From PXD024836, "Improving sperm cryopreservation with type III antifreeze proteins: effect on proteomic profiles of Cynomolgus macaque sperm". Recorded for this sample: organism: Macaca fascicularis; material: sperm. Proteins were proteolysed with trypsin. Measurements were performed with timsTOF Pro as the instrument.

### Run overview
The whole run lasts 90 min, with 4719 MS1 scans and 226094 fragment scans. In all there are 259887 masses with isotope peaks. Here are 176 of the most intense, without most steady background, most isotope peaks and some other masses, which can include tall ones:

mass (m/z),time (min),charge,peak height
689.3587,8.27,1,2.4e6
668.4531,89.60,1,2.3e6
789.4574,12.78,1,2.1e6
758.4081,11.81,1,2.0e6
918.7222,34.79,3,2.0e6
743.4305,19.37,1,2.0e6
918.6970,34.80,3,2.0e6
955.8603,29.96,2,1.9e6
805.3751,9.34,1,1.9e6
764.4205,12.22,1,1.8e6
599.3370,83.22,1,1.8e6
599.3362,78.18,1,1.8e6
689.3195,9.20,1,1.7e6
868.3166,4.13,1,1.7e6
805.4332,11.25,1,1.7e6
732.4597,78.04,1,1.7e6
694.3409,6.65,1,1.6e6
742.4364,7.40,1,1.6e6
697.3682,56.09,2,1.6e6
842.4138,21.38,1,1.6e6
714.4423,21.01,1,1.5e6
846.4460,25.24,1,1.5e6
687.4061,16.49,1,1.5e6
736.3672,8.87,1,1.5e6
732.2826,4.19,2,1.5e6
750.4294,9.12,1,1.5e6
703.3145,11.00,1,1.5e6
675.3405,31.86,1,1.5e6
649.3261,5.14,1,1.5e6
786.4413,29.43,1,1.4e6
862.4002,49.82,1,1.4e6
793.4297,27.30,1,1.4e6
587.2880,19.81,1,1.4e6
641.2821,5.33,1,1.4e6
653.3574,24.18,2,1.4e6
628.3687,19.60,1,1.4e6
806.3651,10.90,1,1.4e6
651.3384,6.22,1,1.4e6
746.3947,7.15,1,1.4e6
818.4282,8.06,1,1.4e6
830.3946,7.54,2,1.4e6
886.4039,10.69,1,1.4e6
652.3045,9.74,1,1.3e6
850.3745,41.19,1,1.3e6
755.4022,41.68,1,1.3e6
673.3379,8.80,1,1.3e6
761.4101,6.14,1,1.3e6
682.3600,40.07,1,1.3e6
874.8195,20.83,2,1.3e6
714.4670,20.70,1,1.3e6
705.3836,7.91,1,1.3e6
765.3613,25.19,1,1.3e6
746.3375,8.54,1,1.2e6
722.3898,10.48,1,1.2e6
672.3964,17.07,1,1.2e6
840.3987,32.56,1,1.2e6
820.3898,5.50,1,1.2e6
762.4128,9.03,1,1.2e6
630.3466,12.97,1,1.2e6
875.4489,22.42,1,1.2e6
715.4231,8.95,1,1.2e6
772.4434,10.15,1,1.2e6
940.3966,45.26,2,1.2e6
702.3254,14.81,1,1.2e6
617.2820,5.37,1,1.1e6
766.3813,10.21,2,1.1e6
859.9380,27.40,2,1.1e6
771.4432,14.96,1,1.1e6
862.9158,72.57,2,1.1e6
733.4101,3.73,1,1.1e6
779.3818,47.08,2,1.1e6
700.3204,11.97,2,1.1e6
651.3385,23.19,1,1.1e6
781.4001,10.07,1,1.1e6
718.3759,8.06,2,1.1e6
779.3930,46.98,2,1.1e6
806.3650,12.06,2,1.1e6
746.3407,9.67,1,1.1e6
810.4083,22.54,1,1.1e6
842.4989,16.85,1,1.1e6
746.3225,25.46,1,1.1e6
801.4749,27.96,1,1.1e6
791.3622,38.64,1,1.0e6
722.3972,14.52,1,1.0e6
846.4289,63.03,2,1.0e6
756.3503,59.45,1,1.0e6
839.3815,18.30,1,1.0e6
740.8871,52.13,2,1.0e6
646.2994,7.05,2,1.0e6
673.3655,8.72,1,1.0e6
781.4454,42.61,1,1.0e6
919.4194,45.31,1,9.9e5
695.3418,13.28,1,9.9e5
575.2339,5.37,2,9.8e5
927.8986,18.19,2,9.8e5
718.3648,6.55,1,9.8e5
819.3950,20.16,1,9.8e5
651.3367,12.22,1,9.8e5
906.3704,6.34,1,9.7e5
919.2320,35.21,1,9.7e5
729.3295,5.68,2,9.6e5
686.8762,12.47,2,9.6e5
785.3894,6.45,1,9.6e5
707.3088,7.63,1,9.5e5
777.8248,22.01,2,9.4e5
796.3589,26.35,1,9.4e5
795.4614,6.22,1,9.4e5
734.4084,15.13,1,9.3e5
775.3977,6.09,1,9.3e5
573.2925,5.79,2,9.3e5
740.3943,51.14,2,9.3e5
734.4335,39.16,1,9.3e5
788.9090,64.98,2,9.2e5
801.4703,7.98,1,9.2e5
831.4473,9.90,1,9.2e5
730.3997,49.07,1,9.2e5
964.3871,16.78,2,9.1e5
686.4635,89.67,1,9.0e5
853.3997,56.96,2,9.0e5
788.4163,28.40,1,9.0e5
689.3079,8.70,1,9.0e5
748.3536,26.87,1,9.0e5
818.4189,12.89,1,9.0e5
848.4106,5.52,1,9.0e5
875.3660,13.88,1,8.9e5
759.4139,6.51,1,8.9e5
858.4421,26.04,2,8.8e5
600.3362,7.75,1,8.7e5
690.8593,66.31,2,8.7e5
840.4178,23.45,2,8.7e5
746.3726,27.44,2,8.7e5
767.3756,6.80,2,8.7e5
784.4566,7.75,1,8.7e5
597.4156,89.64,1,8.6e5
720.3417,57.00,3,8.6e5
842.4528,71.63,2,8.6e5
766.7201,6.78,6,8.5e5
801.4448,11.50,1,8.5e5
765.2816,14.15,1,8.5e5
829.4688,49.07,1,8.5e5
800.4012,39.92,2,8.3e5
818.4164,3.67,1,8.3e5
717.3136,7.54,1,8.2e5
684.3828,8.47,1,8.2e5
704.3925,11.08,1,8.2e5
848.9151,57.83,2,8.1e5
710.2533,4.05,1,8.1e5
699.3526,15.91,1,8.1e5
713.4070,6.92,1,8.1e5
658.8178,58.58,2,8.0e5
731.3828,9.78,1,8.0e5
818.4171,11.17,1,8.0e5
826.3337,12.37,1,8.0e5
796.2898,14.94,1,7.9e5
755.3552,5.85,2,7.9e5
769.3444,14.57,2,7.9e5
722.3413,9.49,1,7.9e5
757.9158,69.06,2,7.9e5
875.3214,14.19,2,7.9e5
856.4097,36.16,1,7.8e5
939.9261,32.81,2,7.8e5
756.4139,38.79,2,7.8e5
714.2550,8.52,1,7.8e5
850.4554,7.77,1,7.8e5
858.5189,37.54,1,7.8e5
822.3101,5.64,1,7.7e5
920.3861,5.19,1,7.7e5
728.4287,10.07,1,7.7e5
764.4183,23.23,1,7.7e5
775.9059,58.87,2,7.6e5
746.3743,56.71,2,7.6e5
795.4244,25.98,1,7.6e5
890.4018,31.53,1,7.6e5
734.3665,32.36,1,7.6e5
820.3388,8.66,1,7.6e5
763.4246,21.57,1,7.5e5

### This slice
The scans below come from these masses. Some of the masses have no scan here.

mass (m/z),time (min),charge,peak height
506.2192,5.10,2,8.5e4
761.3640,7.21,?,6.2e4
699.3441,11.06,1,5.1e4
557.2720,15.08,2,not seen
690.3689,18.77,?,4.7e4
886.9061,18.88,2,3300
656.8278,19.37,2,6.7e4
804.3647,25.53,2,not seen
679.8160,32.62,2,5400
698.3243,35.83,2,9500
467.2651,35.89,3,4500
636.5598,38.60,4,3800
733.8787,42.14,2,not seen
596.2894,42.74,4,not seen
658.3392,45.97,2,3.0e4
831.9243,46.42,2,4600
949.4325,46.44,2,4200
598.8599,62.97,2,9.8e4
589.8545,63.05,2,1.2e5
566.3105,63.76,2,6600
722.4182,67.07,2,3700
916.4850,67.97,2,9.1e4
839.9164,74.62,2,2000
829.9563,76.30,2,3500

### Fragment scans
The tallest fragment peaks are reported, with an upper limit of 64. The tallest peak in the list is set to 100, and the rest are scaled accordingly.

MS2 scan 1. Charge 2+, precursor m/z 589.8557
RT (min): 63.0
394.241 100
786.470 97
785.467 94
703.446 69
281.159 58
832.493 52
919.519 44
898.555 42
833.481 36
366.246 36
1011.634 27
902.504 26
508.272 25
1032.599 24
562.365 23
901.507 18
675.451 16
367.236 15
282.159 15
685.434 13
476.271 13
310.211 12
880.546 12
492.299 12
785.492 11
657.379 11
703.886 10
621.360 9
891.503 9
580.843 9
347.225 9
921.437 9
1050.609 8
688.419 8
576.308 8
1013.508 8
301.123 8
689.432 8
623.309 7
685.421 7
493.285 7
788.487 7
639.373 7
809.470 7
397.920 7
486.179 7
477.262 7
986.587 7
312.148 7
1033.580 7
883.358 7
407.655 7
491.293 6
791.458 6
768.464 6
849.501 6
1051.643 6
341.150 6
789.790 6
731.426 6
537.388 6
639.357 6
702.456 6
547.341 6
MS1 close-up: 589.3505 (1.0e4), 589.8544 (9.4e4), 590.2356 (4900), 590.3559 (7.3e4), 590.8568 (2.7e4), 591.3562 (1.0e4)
Candidate sequences: no peptide assigned

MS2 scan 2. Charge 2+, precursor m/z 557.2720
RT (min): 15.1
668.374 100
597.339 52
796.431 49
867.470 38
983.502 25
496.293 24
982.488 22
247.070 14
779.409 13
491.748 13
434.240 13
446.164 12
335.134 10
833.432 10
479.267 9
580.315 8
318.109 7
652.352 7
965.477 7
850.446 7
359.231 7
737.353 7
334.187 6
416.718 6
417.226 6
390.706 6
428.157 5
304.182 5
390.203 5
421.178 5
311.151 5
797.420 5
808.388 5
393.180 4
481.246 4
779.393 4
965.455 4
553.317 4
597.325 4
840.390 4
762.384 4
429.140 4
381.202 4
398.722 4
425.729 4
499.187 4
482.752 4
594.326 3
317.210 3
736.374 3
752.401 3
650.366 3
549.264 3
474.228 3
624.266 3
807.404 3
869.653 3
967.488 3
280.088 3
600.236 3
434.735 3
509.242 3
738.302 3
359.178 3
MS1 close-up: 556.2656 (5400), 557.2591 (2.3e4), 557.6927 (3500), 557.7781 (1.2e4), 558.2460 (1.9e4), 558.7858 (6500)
Candidate sequences:
#1 MDAQATHLAR (99%)
Ion assignments:
247.07 b2
318.11 b3
359.23 y3
390.20 y7-NH3^2
398.72 y7^2
425.73 y8-NH3^2
428.16 b4-H2O
429.14 b4-NH3
434.24 y8^2
446.16 b4
479.27 y4-NH3
482.75 y9-H2O^2
491.75 y9^2
496.29 y4
499.19 b5-H2O
580.32 y5-NH3
597.34 y5
600.24 b6-H2O
650.37 y6-H2O
668.37 y6
779.41 y7-NH3
796.43 y7
850.45 y8-NH3
867.47 y8
965.48 y9-NH3
982.49 y9

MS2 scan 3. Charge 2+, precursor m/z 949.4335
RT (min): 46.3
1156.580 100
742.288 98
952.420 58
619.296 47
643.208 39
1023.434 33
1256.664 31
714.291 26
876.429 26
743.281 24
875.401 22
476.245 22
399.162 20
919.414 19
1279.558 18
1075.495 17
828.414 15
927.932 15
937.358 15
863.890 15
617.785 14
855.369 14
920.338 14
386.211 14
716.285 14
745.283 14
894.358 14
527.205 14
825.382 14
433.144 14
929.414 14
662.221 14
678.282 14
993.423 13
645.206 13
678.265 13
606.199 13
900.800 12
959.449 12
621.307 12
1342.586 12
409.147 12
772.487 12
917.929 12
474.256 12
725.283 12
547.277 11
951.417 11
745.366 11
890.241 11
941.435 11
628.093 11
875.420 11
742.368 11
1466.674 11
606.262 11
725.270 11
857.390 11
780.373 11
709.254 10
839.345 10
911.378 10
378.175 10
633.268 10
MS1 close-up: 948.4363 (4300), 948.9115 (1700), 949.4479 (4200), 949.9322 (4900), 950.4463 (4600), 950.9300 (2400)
Candidate sequences:
#1 TC[+57.0215]FSM[+15.9949]VPALQQELDSR (30%)
Ion assignments:
409.15 b3
619.30 y5
643.21 b5
678.28 b6-CH4SO
714.29 a6
742.29 b6
745.37 y13^2
839.35 b7
857.39 y7-H2O
875.42 y7
1156.58 y10
1279.56 b11

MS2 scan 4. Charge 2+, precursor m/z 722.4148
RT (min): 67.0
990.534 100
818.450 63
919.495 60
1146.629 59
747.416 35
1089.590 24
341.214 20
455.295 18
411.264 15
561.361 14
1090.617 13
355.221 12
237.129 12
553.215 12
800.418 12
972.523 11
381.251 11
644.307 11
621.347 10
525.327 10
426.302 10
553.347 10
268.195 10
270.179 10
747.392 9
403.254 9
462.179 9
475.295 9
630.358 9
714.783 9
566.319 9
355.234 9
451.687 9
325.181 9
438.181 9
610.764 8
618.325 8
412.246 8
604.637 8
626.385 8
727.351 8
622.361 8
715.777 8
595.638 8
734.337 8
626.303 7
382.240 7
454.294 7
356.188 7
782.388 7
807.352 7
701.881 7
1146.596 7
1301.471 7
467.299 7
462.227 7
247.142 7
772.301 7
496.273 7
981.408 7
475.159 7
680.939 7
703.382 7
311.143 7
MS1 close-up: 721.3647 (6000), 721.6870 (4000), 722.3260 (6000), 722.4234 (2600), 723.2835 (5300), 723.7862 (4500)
Candidate sequences:
#1 ALIGVATAADTLVTK (99%)
Ion assignments:
270.18 int. IGV
341.21 int. IGVA
355.23 b4
426.30 a5
454.29 b5
525.33 b6
561.36 y5
621.35 y13-H2O^2
626.39 b7
630.36 y13^2
747.42 y7
818.45 y8
919.50 y9
972.52 y10-H2O
990.53 y10
1089.59 y11
1146.63 y12

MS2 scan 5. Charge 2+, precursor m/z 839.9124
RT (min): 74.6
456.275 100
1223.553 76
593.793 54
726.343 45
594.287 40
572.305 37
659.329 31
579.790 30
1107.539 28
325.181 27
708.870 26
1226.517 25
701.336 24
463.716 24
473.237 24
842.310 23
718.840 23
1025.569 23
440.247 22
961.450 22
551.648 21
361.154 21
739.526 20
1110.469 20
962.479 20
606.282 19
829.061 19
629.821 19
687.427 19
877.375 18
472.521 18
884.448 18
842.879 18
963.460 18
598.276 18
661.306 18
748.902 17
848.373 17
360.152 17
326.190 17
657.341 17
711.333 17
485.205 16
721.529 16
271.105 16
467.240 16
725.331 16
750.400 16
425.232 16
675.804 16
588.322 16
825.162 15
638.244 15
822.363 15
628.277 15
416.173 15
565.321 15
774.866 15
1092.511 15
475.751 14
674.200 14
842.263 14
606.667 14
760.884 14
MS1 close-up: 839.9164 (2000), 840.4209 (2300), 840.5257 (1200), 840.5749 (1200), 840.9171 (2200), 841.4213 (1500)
Candidate sequences:
#1 DFPLVDGHNDLPQVL (65%)
Ion assignments:
325.18 int. PQV
360.15 b3
425.23 int. PLVD
456.28 y4
473.24 b4
572.31 b5
708.87 y13^2
726.34 b7-H2O
1107.54 y10
1110.47 b10
1223.55 b11

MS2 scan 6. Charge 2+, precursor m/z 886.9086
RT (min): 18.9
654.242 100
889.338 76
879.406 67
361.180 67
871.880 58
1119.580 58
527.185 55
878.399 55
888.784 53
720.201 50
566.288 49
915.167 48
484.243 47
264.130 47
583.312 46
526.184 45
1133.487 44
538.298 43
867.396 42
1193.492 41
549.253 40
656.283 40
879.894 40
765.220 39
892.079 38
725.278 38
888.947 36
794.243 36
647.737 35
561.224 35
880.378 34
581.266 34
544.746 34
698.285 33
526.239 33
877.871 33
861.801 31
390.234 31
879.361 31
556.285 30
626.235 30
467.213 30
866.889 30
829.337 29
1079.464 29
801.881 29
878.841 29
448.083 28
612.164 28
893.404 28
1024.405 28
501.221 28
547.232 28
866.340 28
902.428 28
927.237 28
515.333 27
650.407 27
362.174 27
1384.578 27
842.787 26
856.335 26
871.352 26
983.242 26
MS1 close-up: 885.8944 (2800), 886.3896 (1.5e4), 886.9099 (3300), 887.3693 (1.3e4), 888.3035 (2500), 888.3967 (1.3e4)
Candidate sequences:
#1 GDSHEQASGSSVLELEK (60%)
Ion assignments:
526.18 b5
654.24 b6
725.28 b7
878.40 parent-NH3^2
1119.58 y11
1384.58 b14

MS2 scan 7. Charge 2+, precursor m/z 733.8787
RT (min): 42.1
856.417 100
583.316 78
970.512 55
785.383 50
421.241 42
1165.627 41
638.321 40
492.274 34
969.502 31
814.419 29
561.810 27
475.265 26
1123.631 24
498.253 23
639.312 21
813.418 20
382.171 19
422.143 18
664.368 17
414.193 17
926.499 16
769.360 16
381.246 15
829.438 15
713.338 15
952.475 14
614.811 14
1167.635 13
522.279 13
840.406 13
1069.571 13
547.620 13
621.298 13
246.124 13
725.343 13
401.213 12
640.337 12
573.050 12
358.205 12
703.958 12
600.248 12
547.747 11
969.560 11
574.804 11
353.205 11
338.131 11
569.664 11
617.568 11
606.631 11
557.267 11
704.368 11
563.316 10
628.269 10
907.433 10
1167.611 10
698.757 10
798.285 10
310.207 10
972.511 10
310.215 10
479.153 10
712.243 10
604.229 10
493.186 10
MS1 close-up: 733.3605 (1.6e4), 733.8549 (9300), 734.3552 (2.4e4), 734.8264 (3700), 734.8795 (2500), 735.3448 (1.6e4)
Candidate sequences:
#1 ATEPVIAFYEK[+43.0058]R (90%)
Ion assignments:
381.25 int. PVIA
382.17 int. AFY
475.27 y3
498.25 b5
574.80 y9-NH3^2
583.32 y9^2
621.30 y4-NH3
638.32 y4
639.31 y10-NH3^2
664.37 b7-H2O
785.38 y5
829.44 b8
856.42 y6
952.48 y7-NH3
969.50 y7
1165.63 y9

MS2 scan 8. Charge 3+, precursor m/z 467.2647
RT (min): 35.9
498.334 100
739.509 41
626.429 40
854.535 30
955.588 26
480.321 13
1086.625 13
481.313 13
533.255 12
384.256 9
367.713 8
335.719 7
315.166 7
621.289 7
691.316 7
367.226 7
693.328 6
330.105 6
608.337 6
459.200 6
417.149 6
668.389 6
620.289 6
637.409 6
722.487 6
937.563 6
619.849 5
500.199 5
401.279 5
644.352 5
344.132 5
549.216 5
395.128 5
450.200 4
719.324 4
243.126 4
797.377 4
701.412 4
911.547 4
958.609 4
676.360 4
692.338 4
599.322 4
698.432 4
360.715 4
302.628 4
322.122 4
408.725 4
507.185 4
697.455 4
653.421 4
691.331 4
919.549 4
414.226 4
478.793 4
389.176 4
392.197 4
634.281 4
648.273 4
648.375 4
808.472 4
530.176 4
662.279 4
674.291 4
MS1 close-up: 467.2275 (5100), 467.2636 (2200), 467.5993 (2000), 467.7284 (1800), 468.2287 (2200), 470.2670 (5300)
Candidate sequences:
#1 IAEMTDIKPILR (99%)
Ion assignments:
384.26 y3-NH3
401.28 y3
480.32 y4-H2O
481.31 y4-NH3
498.33 y4
599.32 y10-H2O^2
608.34 y10^2
626.43 y5
722.49 y6-NH3
739.51 y6
854.54 y7
937.56 y8-H2O
955.59 y8
1086.63 y9

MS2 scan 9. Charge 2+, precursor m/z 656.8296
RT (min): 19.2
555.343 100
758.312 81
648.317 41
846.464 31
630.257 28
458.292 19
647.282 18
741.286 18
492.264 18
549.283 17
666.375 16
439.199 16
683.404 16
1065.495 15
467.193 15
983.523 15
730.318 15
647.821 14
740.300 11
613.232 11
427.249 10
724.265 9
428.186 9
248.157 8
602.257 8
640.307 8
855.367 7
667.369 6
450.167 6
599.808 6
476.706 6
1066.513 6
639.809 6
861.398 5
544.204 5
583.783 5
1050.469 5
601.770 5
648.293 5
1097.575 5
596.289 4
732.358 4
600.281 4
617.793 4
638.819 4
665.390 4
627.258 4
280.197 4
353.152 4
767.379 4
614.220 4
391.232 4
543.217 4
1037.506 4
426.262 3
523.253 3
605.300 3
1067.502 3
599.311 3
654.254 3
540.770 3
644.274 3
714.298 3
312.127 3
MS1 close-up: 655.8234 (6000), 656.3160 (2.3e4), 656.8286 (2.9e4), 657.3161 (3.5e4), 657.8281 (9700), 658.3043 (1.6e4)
Candidate sequences:
#1 NTNHYQPPLTK (99%)
Ion assignments:
248.16 y2
312.13 b3-H2O
353.15 int. TNH
428.19 b7^2
439.20 a4
450.17 b4-NH3
458.29 y4
467.19 b4
476.71 b8^2
492.26 y8^2
540.77 y9-NH3^2
549.28 y9^2
555.34 y5
583.78 b10^2
599.81 y10^2
602.26 a5
613.23 b5-NH3
630.26 b5
647.82 parent-H2O^2
648.32 parent-NH3^2
665.39 y6-H2O
666.38 y6-NH3
683.40 y6
730.32 a6
740.30 b6-H2O
741.29 b6-NH3
758.31 b6
846.46 y7
855.37 b7
983.52 y8
1037.51 a9
1065.50 b9
1097.58 y9

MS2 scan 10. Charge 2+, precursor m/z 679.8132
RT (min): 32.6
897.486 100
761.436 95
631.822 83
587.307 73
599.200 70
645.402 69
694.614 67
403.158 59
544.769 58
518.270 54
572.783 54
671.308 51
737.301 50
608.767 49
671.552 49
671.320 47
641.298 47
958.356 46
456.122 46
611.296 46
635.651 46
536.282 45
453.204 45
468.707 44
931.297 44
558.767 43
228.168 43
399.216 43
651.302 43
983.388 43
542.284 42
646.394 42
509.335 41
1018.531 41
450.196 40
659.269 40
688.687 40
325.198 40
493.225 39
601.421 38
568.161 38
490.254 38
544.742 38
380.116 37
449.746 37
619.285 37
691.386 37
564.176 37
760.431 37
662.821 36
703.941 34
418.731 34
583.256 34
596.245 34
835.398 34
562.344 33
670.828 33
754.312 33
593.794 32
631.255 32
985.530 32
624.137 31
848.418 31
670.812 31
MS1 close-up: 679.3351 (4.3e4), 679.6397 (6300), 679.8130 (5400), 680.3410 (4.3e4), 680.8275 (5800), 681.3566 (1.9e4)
Candidate sequences:
#1 GDDSSHDLMLLR (99%)
Ion assignments:
536.28 y9^2
593.79 y10^2
599.20 b6
645.40 y5
651.30 y11^2
670.81 parent-H2O^2
671.31 parent-NH3^2
760.43 y6
897.49 y7
958.36 b9

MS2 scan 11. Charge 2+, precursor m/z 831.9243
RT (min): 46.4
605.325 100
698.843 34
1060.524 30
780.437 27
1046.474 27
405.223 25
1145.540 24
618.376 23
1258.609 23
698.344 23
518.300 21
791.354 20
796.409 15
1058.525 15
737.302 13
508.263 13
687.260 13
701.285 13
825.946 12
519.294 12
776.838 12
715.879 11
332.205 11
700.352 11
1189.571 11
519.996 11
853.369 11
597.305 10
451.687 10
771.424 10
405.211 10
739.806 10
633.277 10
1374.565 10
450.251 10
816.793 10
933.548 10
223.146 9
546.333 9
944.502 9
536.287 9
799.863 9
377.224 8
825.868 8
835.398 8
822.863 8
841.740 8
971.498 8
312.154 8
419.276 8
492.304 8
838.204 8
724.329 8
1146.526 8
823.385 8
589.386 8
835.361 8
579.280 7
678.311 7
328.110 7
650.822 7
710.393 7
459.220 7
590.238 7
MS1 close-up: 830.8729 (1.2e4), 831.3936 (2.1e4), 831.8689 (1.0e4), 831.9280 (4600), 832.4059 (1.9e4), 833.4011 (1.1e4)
Candidate sequences:
#1 APVHIVYYDPDVFK (99%)
Ion assignments:
312.15 int. PDV
328.11 int. DPD
377.22 a4
405.22 b4
459.22 int. PDVF
508.26 y4
518.30 b5
546.33 int. PVHIV
605.33 y5
698.34 y11^2
698.84 y11^2 M+1
780.44 b7
796.41 y13^2
1046.47 y8
1058.53 b9
1145.54 y9
1258.61 y10

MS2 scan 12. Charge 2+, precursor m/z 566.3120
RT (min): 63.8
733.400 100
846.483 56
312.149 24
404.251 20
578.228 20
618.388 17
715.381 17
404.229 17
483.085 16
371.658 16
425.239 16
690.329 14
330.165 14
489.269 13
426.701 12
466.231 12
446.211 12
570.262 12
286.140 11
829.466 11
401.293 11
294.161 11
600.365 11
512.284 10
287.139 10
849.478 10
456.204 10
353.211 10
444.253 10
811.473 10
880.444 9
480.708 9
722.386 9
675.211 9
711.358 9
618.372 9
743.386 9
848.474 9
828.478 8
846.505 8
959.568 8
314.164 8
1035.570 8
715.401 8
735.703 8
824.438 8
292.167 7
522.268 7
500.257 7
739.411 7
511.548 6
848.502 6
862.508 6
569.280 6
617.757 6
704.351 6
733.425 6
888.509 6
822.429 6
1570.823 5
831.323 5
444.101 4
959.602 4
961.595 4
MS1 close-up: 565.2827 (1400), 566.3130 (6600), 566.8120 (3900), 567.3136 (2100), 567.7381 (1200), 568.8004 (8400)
Candidate sequences:
#1 GDIIDTLLGSK (99%)
Ion assignments:
286.14 b3
330.17 int. IDT
404.25 y4
600.37 y6-H2O
618.39 y6
715.40 y7-H2O
733.40 y7
828.48 y8-H2O
829.47 y8-NH3
846.48 y8
959.57 y9

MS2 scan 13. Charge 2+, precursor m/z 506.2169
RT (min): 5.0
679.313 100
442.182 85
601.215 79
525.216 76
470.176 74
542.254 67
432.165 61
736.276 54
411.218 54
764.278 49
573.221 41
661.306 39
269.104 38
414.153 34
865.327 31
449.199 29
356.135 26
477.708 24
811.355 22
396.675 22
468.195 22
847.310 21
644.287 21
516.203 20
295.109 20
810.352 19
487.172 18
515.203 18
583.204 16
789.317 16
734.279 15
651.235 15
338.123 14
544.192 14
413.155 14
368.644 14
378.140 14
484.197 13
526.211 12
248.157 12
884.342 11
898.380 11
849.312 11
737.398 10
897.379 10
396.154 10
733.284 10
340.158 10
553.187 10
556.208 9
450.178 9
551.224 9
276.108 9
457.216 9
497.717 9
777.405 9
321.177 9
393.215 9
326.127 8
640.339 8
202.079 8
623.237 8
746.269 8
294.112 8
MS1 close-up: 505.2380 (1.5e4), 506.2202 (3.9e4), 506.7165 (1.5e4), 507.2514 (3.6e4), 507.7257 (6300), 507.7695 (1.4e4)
Candidate sequences:
#1 GGSMHMYTK (99%)
Ion assignments:
202.08 b3
248.16 y2
269.10 int. MH
295.11 int. MY
338.12 int. SMH-H2O
340.16 y5^2
356.14 int. SMH
378.14 int. MYT-H2O
396.15 int. MYT
396.68 y6-H2O^2
411.22 y3
413.16 int. GSMH
432.17 int. HMY
442.18 a5
449.20 y7^2
470.18 b5
477.71 y8^2
487.17 int. SMHM
542.25 y4
573.22 a6
583.20 b6-H2O
601.22 b6
661.31 y5-H2O
679.31 y5
736.28 a7
746.27 b7-H2O
764.28 b7
810.35 y6
847.31 b8-H2O
865.33 b8
897.38 y7
898.38 y7 M+1

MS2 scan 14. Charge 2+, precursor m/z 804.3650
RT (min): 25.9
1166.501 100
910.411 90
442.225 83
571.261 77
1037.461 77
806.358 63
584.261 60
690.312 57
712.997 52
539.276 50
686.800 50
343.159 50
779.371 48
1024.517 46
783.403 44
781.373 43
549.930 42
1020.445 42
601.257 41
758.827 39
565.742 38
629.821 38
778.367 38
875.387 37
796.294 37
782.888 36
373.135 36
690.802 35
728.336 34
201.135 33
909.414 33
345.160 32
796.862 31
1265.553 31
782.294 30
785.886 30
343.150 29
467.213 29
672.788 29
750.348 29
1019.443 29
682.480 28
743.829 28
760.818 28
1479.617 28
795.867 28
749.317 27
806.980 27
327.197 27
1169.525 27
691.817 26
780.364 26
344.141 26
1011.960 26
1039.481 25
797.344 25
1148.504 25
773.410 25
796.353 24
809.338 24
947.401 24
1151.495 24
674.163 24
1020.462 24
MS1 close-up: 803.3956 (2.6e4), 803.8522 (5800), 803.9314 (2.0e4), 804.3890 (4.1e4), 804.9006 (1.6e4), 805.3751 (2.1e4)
Candidate sequences:
#1 DINVEQMDIDC[+57.0215]KK (99%)
Ion assignments:
327.20 int. INV
343.16 b3
344.14 int. DID
442.23 b4
571.26 b5
690.31 y11^2
778.37 y6
795.87 parent-NH3^2
909.41 y7
1019.44 y8-H2O
1020.45 y8-NH3
1037.46 y8
1148.50 y9-H2O
1166.50 y9
1265.55 y10

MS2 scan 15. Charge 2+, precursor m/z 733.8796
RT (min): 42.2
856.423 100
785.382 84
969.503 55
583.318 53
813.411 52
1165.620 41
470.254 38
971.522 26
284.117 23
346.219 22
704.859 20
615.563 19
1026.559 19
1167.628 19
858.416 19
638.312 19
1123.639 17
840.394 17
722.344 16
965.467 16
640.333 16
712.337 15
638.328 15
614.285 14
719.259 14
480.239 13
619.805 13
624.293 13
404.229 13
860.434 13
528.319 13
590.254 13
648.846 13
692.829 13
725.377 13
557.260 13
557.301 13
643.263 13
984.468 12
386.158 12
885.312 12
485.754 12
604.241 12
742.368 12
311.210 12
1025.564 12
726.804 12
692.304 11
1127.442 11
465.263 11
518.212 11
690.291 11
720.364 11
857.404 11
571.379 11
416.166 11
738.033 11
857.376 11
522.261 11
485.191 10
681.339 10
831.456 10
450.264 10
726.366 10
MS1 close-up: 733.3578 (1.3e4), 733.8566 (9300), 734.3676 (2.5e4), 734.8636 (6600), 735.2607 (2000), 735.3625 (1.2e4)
The same precursor as scan 7 and at about the same time. Shared peaks include scan 7's y4, y5, y6, y7, y9 and y9^2.
Candidate sequences:
#1 ATEPVIAFYEK[+43.0058]R (90%)
Ion assignments:
284.12 b3-H2O
346.22 y2
480.24 b5-H2O
583.32 y9^2
638.31 b11-NH3^2
638.33 y4
725.38 parent-NH3^2
785.38 y5
856.42 y6
969.50 y7
1165.62 y9

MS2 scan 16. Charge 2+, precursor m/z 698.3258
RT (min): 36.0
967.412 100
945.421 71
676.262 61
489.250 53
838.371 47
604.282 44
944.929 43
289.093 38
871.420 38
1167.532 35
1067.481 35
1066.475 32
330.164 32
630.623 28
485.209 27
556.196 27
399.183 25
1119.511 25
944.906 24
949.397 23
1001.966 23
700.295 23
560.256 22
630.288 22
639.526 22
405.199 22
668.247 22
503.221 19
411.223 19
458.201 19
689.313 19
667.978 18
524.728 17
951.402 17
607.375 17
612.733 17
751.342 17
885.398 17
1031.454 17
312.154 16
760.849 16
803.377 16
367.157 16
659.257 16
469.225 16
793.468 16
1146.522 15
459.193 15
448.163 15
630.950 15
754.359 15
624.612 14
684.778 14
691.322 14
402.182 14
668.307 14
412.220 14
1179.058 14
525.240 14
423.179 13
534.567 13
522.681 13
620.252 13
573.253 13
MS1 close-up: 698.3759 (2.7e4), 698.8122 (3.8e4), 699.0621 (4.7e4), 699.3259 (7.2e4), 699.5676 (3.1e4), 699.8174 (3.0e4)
Candidate sequences:
#1 VETVESFDWQR (99%)
Ion assignments:
312.15 b3-H2O
330.16 b3
411.22 b4-H2O
489.25 y3
524.73 y8-H2O^2
525.24 y8-NH3^2
604.28 y4
689.31 parent-H2O^2
751.34 y5
838.37 y6
949.40 y7-H2O
967.41 y7
1066.48 y8
1067.48 y8 M+1
1167.53 y9

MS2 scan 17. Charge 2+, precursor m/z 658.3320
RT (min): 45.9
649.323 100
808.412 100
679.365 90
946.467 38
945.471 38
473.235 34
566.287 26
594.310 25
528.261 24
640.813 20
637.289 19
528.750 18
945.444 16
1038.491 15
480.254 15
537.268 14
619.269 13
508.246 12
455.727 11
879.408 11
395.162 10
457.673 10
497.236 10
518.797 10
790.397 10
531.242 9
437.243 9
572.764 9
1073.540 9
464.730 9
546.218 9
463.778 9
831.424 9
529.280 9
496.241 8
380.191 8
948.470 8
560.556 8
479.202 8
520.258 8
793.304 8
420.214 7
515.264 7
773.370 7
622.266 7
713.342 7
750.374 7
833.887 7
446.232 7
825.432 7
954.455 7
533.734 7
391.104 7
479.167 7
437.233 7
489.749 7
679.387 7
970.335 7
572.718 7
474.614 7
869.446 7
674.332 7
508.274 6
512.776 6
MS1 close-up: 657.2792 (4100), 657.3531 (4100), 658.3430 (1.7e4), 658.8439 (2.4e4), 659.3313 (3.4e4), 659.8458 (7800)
Candidate sequences:
#1 ELQHEIEVYR (99%)
Ion assignments:
380.19 int. HEI
395.16 int. QHE
420.21 y3-NH3
437.24 y3
464.73 y7-NH3^2
473.24 y7^2
480.25 a4
489.75 b8^2
508.25 b4
528.26 y8-H2O^2
528.75 y8-NH3^2
537.27 y8^2
566.29 y4
619.27 b5-H2O
637.29 b5
649.32 parent-H2O^2
679.37 y5
750.37 b6
790.40 y6-H2O
808.41 y6
879.41 b7
945.47 y7
946.47 y7 M+1
1073.54 y8

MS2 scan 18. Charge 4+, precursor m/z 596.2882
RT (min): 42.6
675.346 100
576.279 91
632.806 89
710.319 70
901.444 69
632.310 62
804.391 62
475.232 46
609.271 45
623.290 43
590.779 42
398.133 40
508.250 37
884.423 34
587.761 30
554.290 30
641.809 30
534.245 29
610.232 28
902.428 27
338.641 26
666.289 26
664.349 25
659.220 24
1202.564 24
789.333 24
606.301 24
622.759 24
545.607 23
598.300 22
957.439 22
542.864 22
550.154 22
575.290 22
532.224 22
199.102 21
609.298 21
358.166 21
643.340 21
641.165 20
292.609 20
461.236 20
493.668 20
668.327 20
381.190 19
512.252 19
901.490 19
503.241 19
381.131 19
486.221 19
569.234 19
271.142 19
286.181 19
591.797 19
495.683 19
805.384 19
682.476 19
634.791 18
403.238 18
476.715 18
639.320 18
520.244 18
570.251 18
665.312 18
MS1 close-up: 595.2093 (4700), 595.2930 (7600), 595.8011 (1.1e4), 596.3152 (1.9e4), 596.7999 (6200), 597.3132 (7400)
Candidate sequences:
#1 PPNYHTPPYLTAEPEVTYHR (90%)
Ion assignments:
475.23 y3
534.25 b9^2
576.28 y4
590.78 b10^2
609.27 b5
632.31 b11-H2O^2
632.81 b11-NH3^2
643.34 int. PPYLTA
675.35 y5
710.32 b6
804.39 y6
884.42 y7-NH3
901.44 y7
1202.56 y10

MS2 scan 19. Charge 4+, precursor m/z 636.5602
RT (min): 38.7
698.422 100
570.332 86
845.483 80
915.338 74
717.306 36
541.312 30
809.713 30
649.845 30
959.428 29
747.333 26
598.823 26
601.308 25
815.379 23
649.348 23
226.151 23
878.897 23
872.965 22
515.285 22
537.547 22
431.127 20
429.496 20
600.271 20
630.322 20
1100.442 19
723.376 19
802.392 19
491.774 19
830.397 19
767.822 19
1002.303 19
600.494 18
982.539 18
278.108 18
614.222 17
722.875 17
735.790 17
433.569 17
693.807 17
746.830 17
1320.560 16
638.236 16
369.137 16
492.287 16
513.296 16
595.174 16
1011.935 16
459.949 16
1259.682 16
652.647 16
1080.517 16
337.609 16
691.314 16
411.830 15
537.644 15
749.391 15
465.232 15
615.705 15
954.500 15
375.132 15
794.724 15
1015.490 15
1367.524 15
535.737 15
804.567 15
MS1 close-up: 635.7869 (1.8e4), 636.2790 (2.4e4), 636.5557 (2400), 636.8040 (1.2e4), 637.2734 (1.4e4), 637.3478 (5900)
Candidate sequences:
#1 VN[-17.0265]ESSHYDLAFTDVHFKPGQIR (35%)
Ion assignments:
491.77 y8^2
541.31 y9^2
570.33 y5
598.82 y10^2
649.35 y11^2
649.85 y11^2 M+1
698.42 y6
722.88 y12^2
723.38 y12^2 M+1
749.39 y13-H2O^2
815.38 y21^3
845.48 y7
915.34 b8
982.54 y8

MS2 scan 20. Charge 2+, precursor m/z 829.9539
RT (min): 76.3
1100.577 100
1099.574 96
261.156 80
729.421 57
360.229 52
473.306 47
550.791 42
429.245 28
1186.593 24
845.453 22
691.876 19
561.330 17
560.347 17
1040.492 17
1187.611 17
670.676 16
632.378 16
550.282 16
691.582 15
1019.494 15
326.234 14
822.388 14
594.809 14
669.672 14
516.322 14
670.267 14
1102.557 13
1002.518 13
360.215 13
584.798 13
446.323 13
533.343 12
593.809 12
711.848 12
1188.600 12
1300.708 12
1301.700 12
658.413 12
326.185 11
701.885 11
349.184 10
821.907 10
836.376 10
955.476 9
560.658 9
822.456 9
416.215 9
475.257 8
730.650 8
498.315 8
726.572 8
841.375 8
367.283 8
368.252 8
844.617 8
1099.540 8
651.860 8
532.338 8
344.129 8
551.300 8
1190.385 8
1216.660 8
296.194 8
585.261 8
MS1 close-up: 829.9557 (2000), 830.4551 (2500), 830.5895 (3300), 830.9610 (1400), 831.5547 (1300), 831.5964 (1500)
Candidate sequences:
#1 IFVLSPSADPMAGLLK (90%)
Ion assignments:
261.16 b2
360.23 b3
473.31 b4
550.28 y11^2
560.35 b5
584.80 y12-H2O^2
593.81 y12^2
632.38 y6
729.42 y7
1002.52 y10
1099.57 y11
1100.58 y11 M+1
1186.59 y12

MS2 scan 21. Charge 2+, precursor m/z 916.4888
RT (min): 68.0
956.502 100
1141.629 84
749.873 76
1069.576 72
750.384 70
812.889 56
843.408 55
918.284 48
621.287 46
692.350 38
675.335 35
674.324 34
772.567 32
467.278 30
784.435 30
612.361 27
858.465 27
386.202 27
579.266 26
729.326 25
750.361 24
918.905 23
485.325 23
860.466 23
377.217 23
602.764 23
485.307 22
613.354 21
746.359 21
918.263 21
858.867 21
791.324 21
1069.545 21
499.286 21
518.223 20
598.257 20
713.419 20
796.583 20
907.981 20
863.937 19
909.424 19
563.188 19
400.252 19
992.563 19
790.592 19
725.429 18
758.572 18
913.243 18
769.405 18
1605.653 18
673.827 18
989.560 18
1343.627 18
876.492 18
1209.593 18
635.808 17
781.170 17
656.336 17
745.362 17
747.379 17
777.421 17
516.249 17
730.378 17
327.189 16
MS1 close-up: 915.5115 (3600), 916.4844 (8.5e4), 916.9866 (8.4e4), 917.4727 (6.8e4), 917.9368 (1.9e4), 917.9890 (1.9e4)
Candidate sequences:
#1 TYINSLAILDDEPVIR (90%)
Ion assignments:
386.20 int. NSLA
579.27 b5
613.35 y5
675.34 b6-NH3
692.35 b6
746.36 b7-NH3
784.44 y14^2
843.41 y7
858.47 b8-H2O
876.49 b8
907.98 parent-NH3^2
956.50 y8
989.56 b9
1069.58 y9

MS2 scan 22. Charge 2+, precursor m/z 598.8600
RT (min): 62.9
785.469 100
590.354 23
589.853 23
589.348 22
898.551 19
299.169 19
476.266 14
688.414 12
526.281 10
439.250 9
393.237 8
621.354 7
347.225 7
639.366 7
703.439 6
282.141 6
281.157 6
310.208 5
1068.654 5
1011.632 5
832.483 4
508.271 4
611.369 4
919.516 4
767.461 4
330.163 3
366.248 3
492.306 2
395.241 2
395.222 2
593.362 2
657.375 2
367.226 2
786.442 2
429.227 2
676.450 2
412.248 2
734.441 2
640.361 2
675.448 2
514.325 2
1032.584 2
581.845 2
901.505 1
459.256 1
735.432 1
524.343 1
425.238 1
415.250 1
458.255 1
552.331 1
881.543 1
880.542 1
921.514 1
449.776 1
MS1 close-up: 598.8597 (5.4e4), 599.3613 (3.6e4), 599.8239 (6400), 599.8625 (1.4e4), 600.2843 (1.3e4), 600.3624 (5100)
Candidate sequences:
#1 QGLLPVLESLK (99%)
Ion assignments:
281.16 b3-H2O
282.14 b3-NH3
299.17 b3
310.21 int. LPV
330.16 int. LES
347.23 y3
393.24 y7^2
395.22 b4-NH3
412.25 b4
429.23 int. VLES
439.25 int. PVLE
449.78 y8^2
458.26 y4-H2O
476.27 y4
526.28 int. PVLES
589.35 y5
589.85 parent-H2O^2
590.35 parent-NH3^2
639.37 int. PVLESL
688.41 y6
703.44 b7-H2O
767.46 y7-H2O
785.47 y7
832.48 b8-H2O
880.54 y8-H2O
881.54 y8-H2O M+1
898.55 y8
919.52 b9-H2O
1011.63 y9
1032.58 b10-H2O
1068.65 y10

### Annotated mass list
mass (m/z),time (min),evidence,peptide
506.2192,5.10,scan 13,GGSMHMYTK
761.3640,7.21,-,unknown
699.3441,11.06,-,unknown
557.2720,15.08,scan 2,MDAQATHLAR
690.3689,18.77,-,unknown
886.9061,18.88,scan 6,GDSHEQASGSSVLELEK (uncertain)
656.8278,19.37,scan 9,NTNHYQPPLTK
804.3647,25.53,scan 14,DINVEQMDIDC[+57.0215]KK
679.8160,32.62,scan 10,GDDSSHDLMLLR
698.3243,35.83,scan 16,VETVESFDWQR
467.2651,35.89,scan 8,IAEMTDIKPILR
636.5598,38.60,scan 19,VN[-17.0265]ESSHYDLAFTDVHFKPGQIR (only a guess)
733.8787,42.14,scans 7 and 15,ATEPVIAFYEK[+43.0058]R
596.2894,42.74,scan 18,PPNYHTPPYLTAEPEVTYHR
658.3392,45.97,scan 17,ELQHEIEVYR
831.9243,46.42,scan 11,APVHIVYYDPDVFK
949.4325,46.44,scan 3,TC[+57.0215]FSM[+15.9949]VPALQQELDSR (only a guess)
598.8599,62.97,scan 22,QGLLPVLESLK
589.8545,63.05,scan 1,unknown
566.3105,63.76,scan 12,GDIIDTLLGSK
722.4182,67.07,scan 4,ALIGVATAADTLVTK
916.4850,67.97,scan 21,TYINSLAILDDEPVIR
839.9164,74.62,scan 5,DFPLVDGHNDLPQVL (uncertain)
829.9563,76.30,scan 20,IFVLSPSADPMAGLLK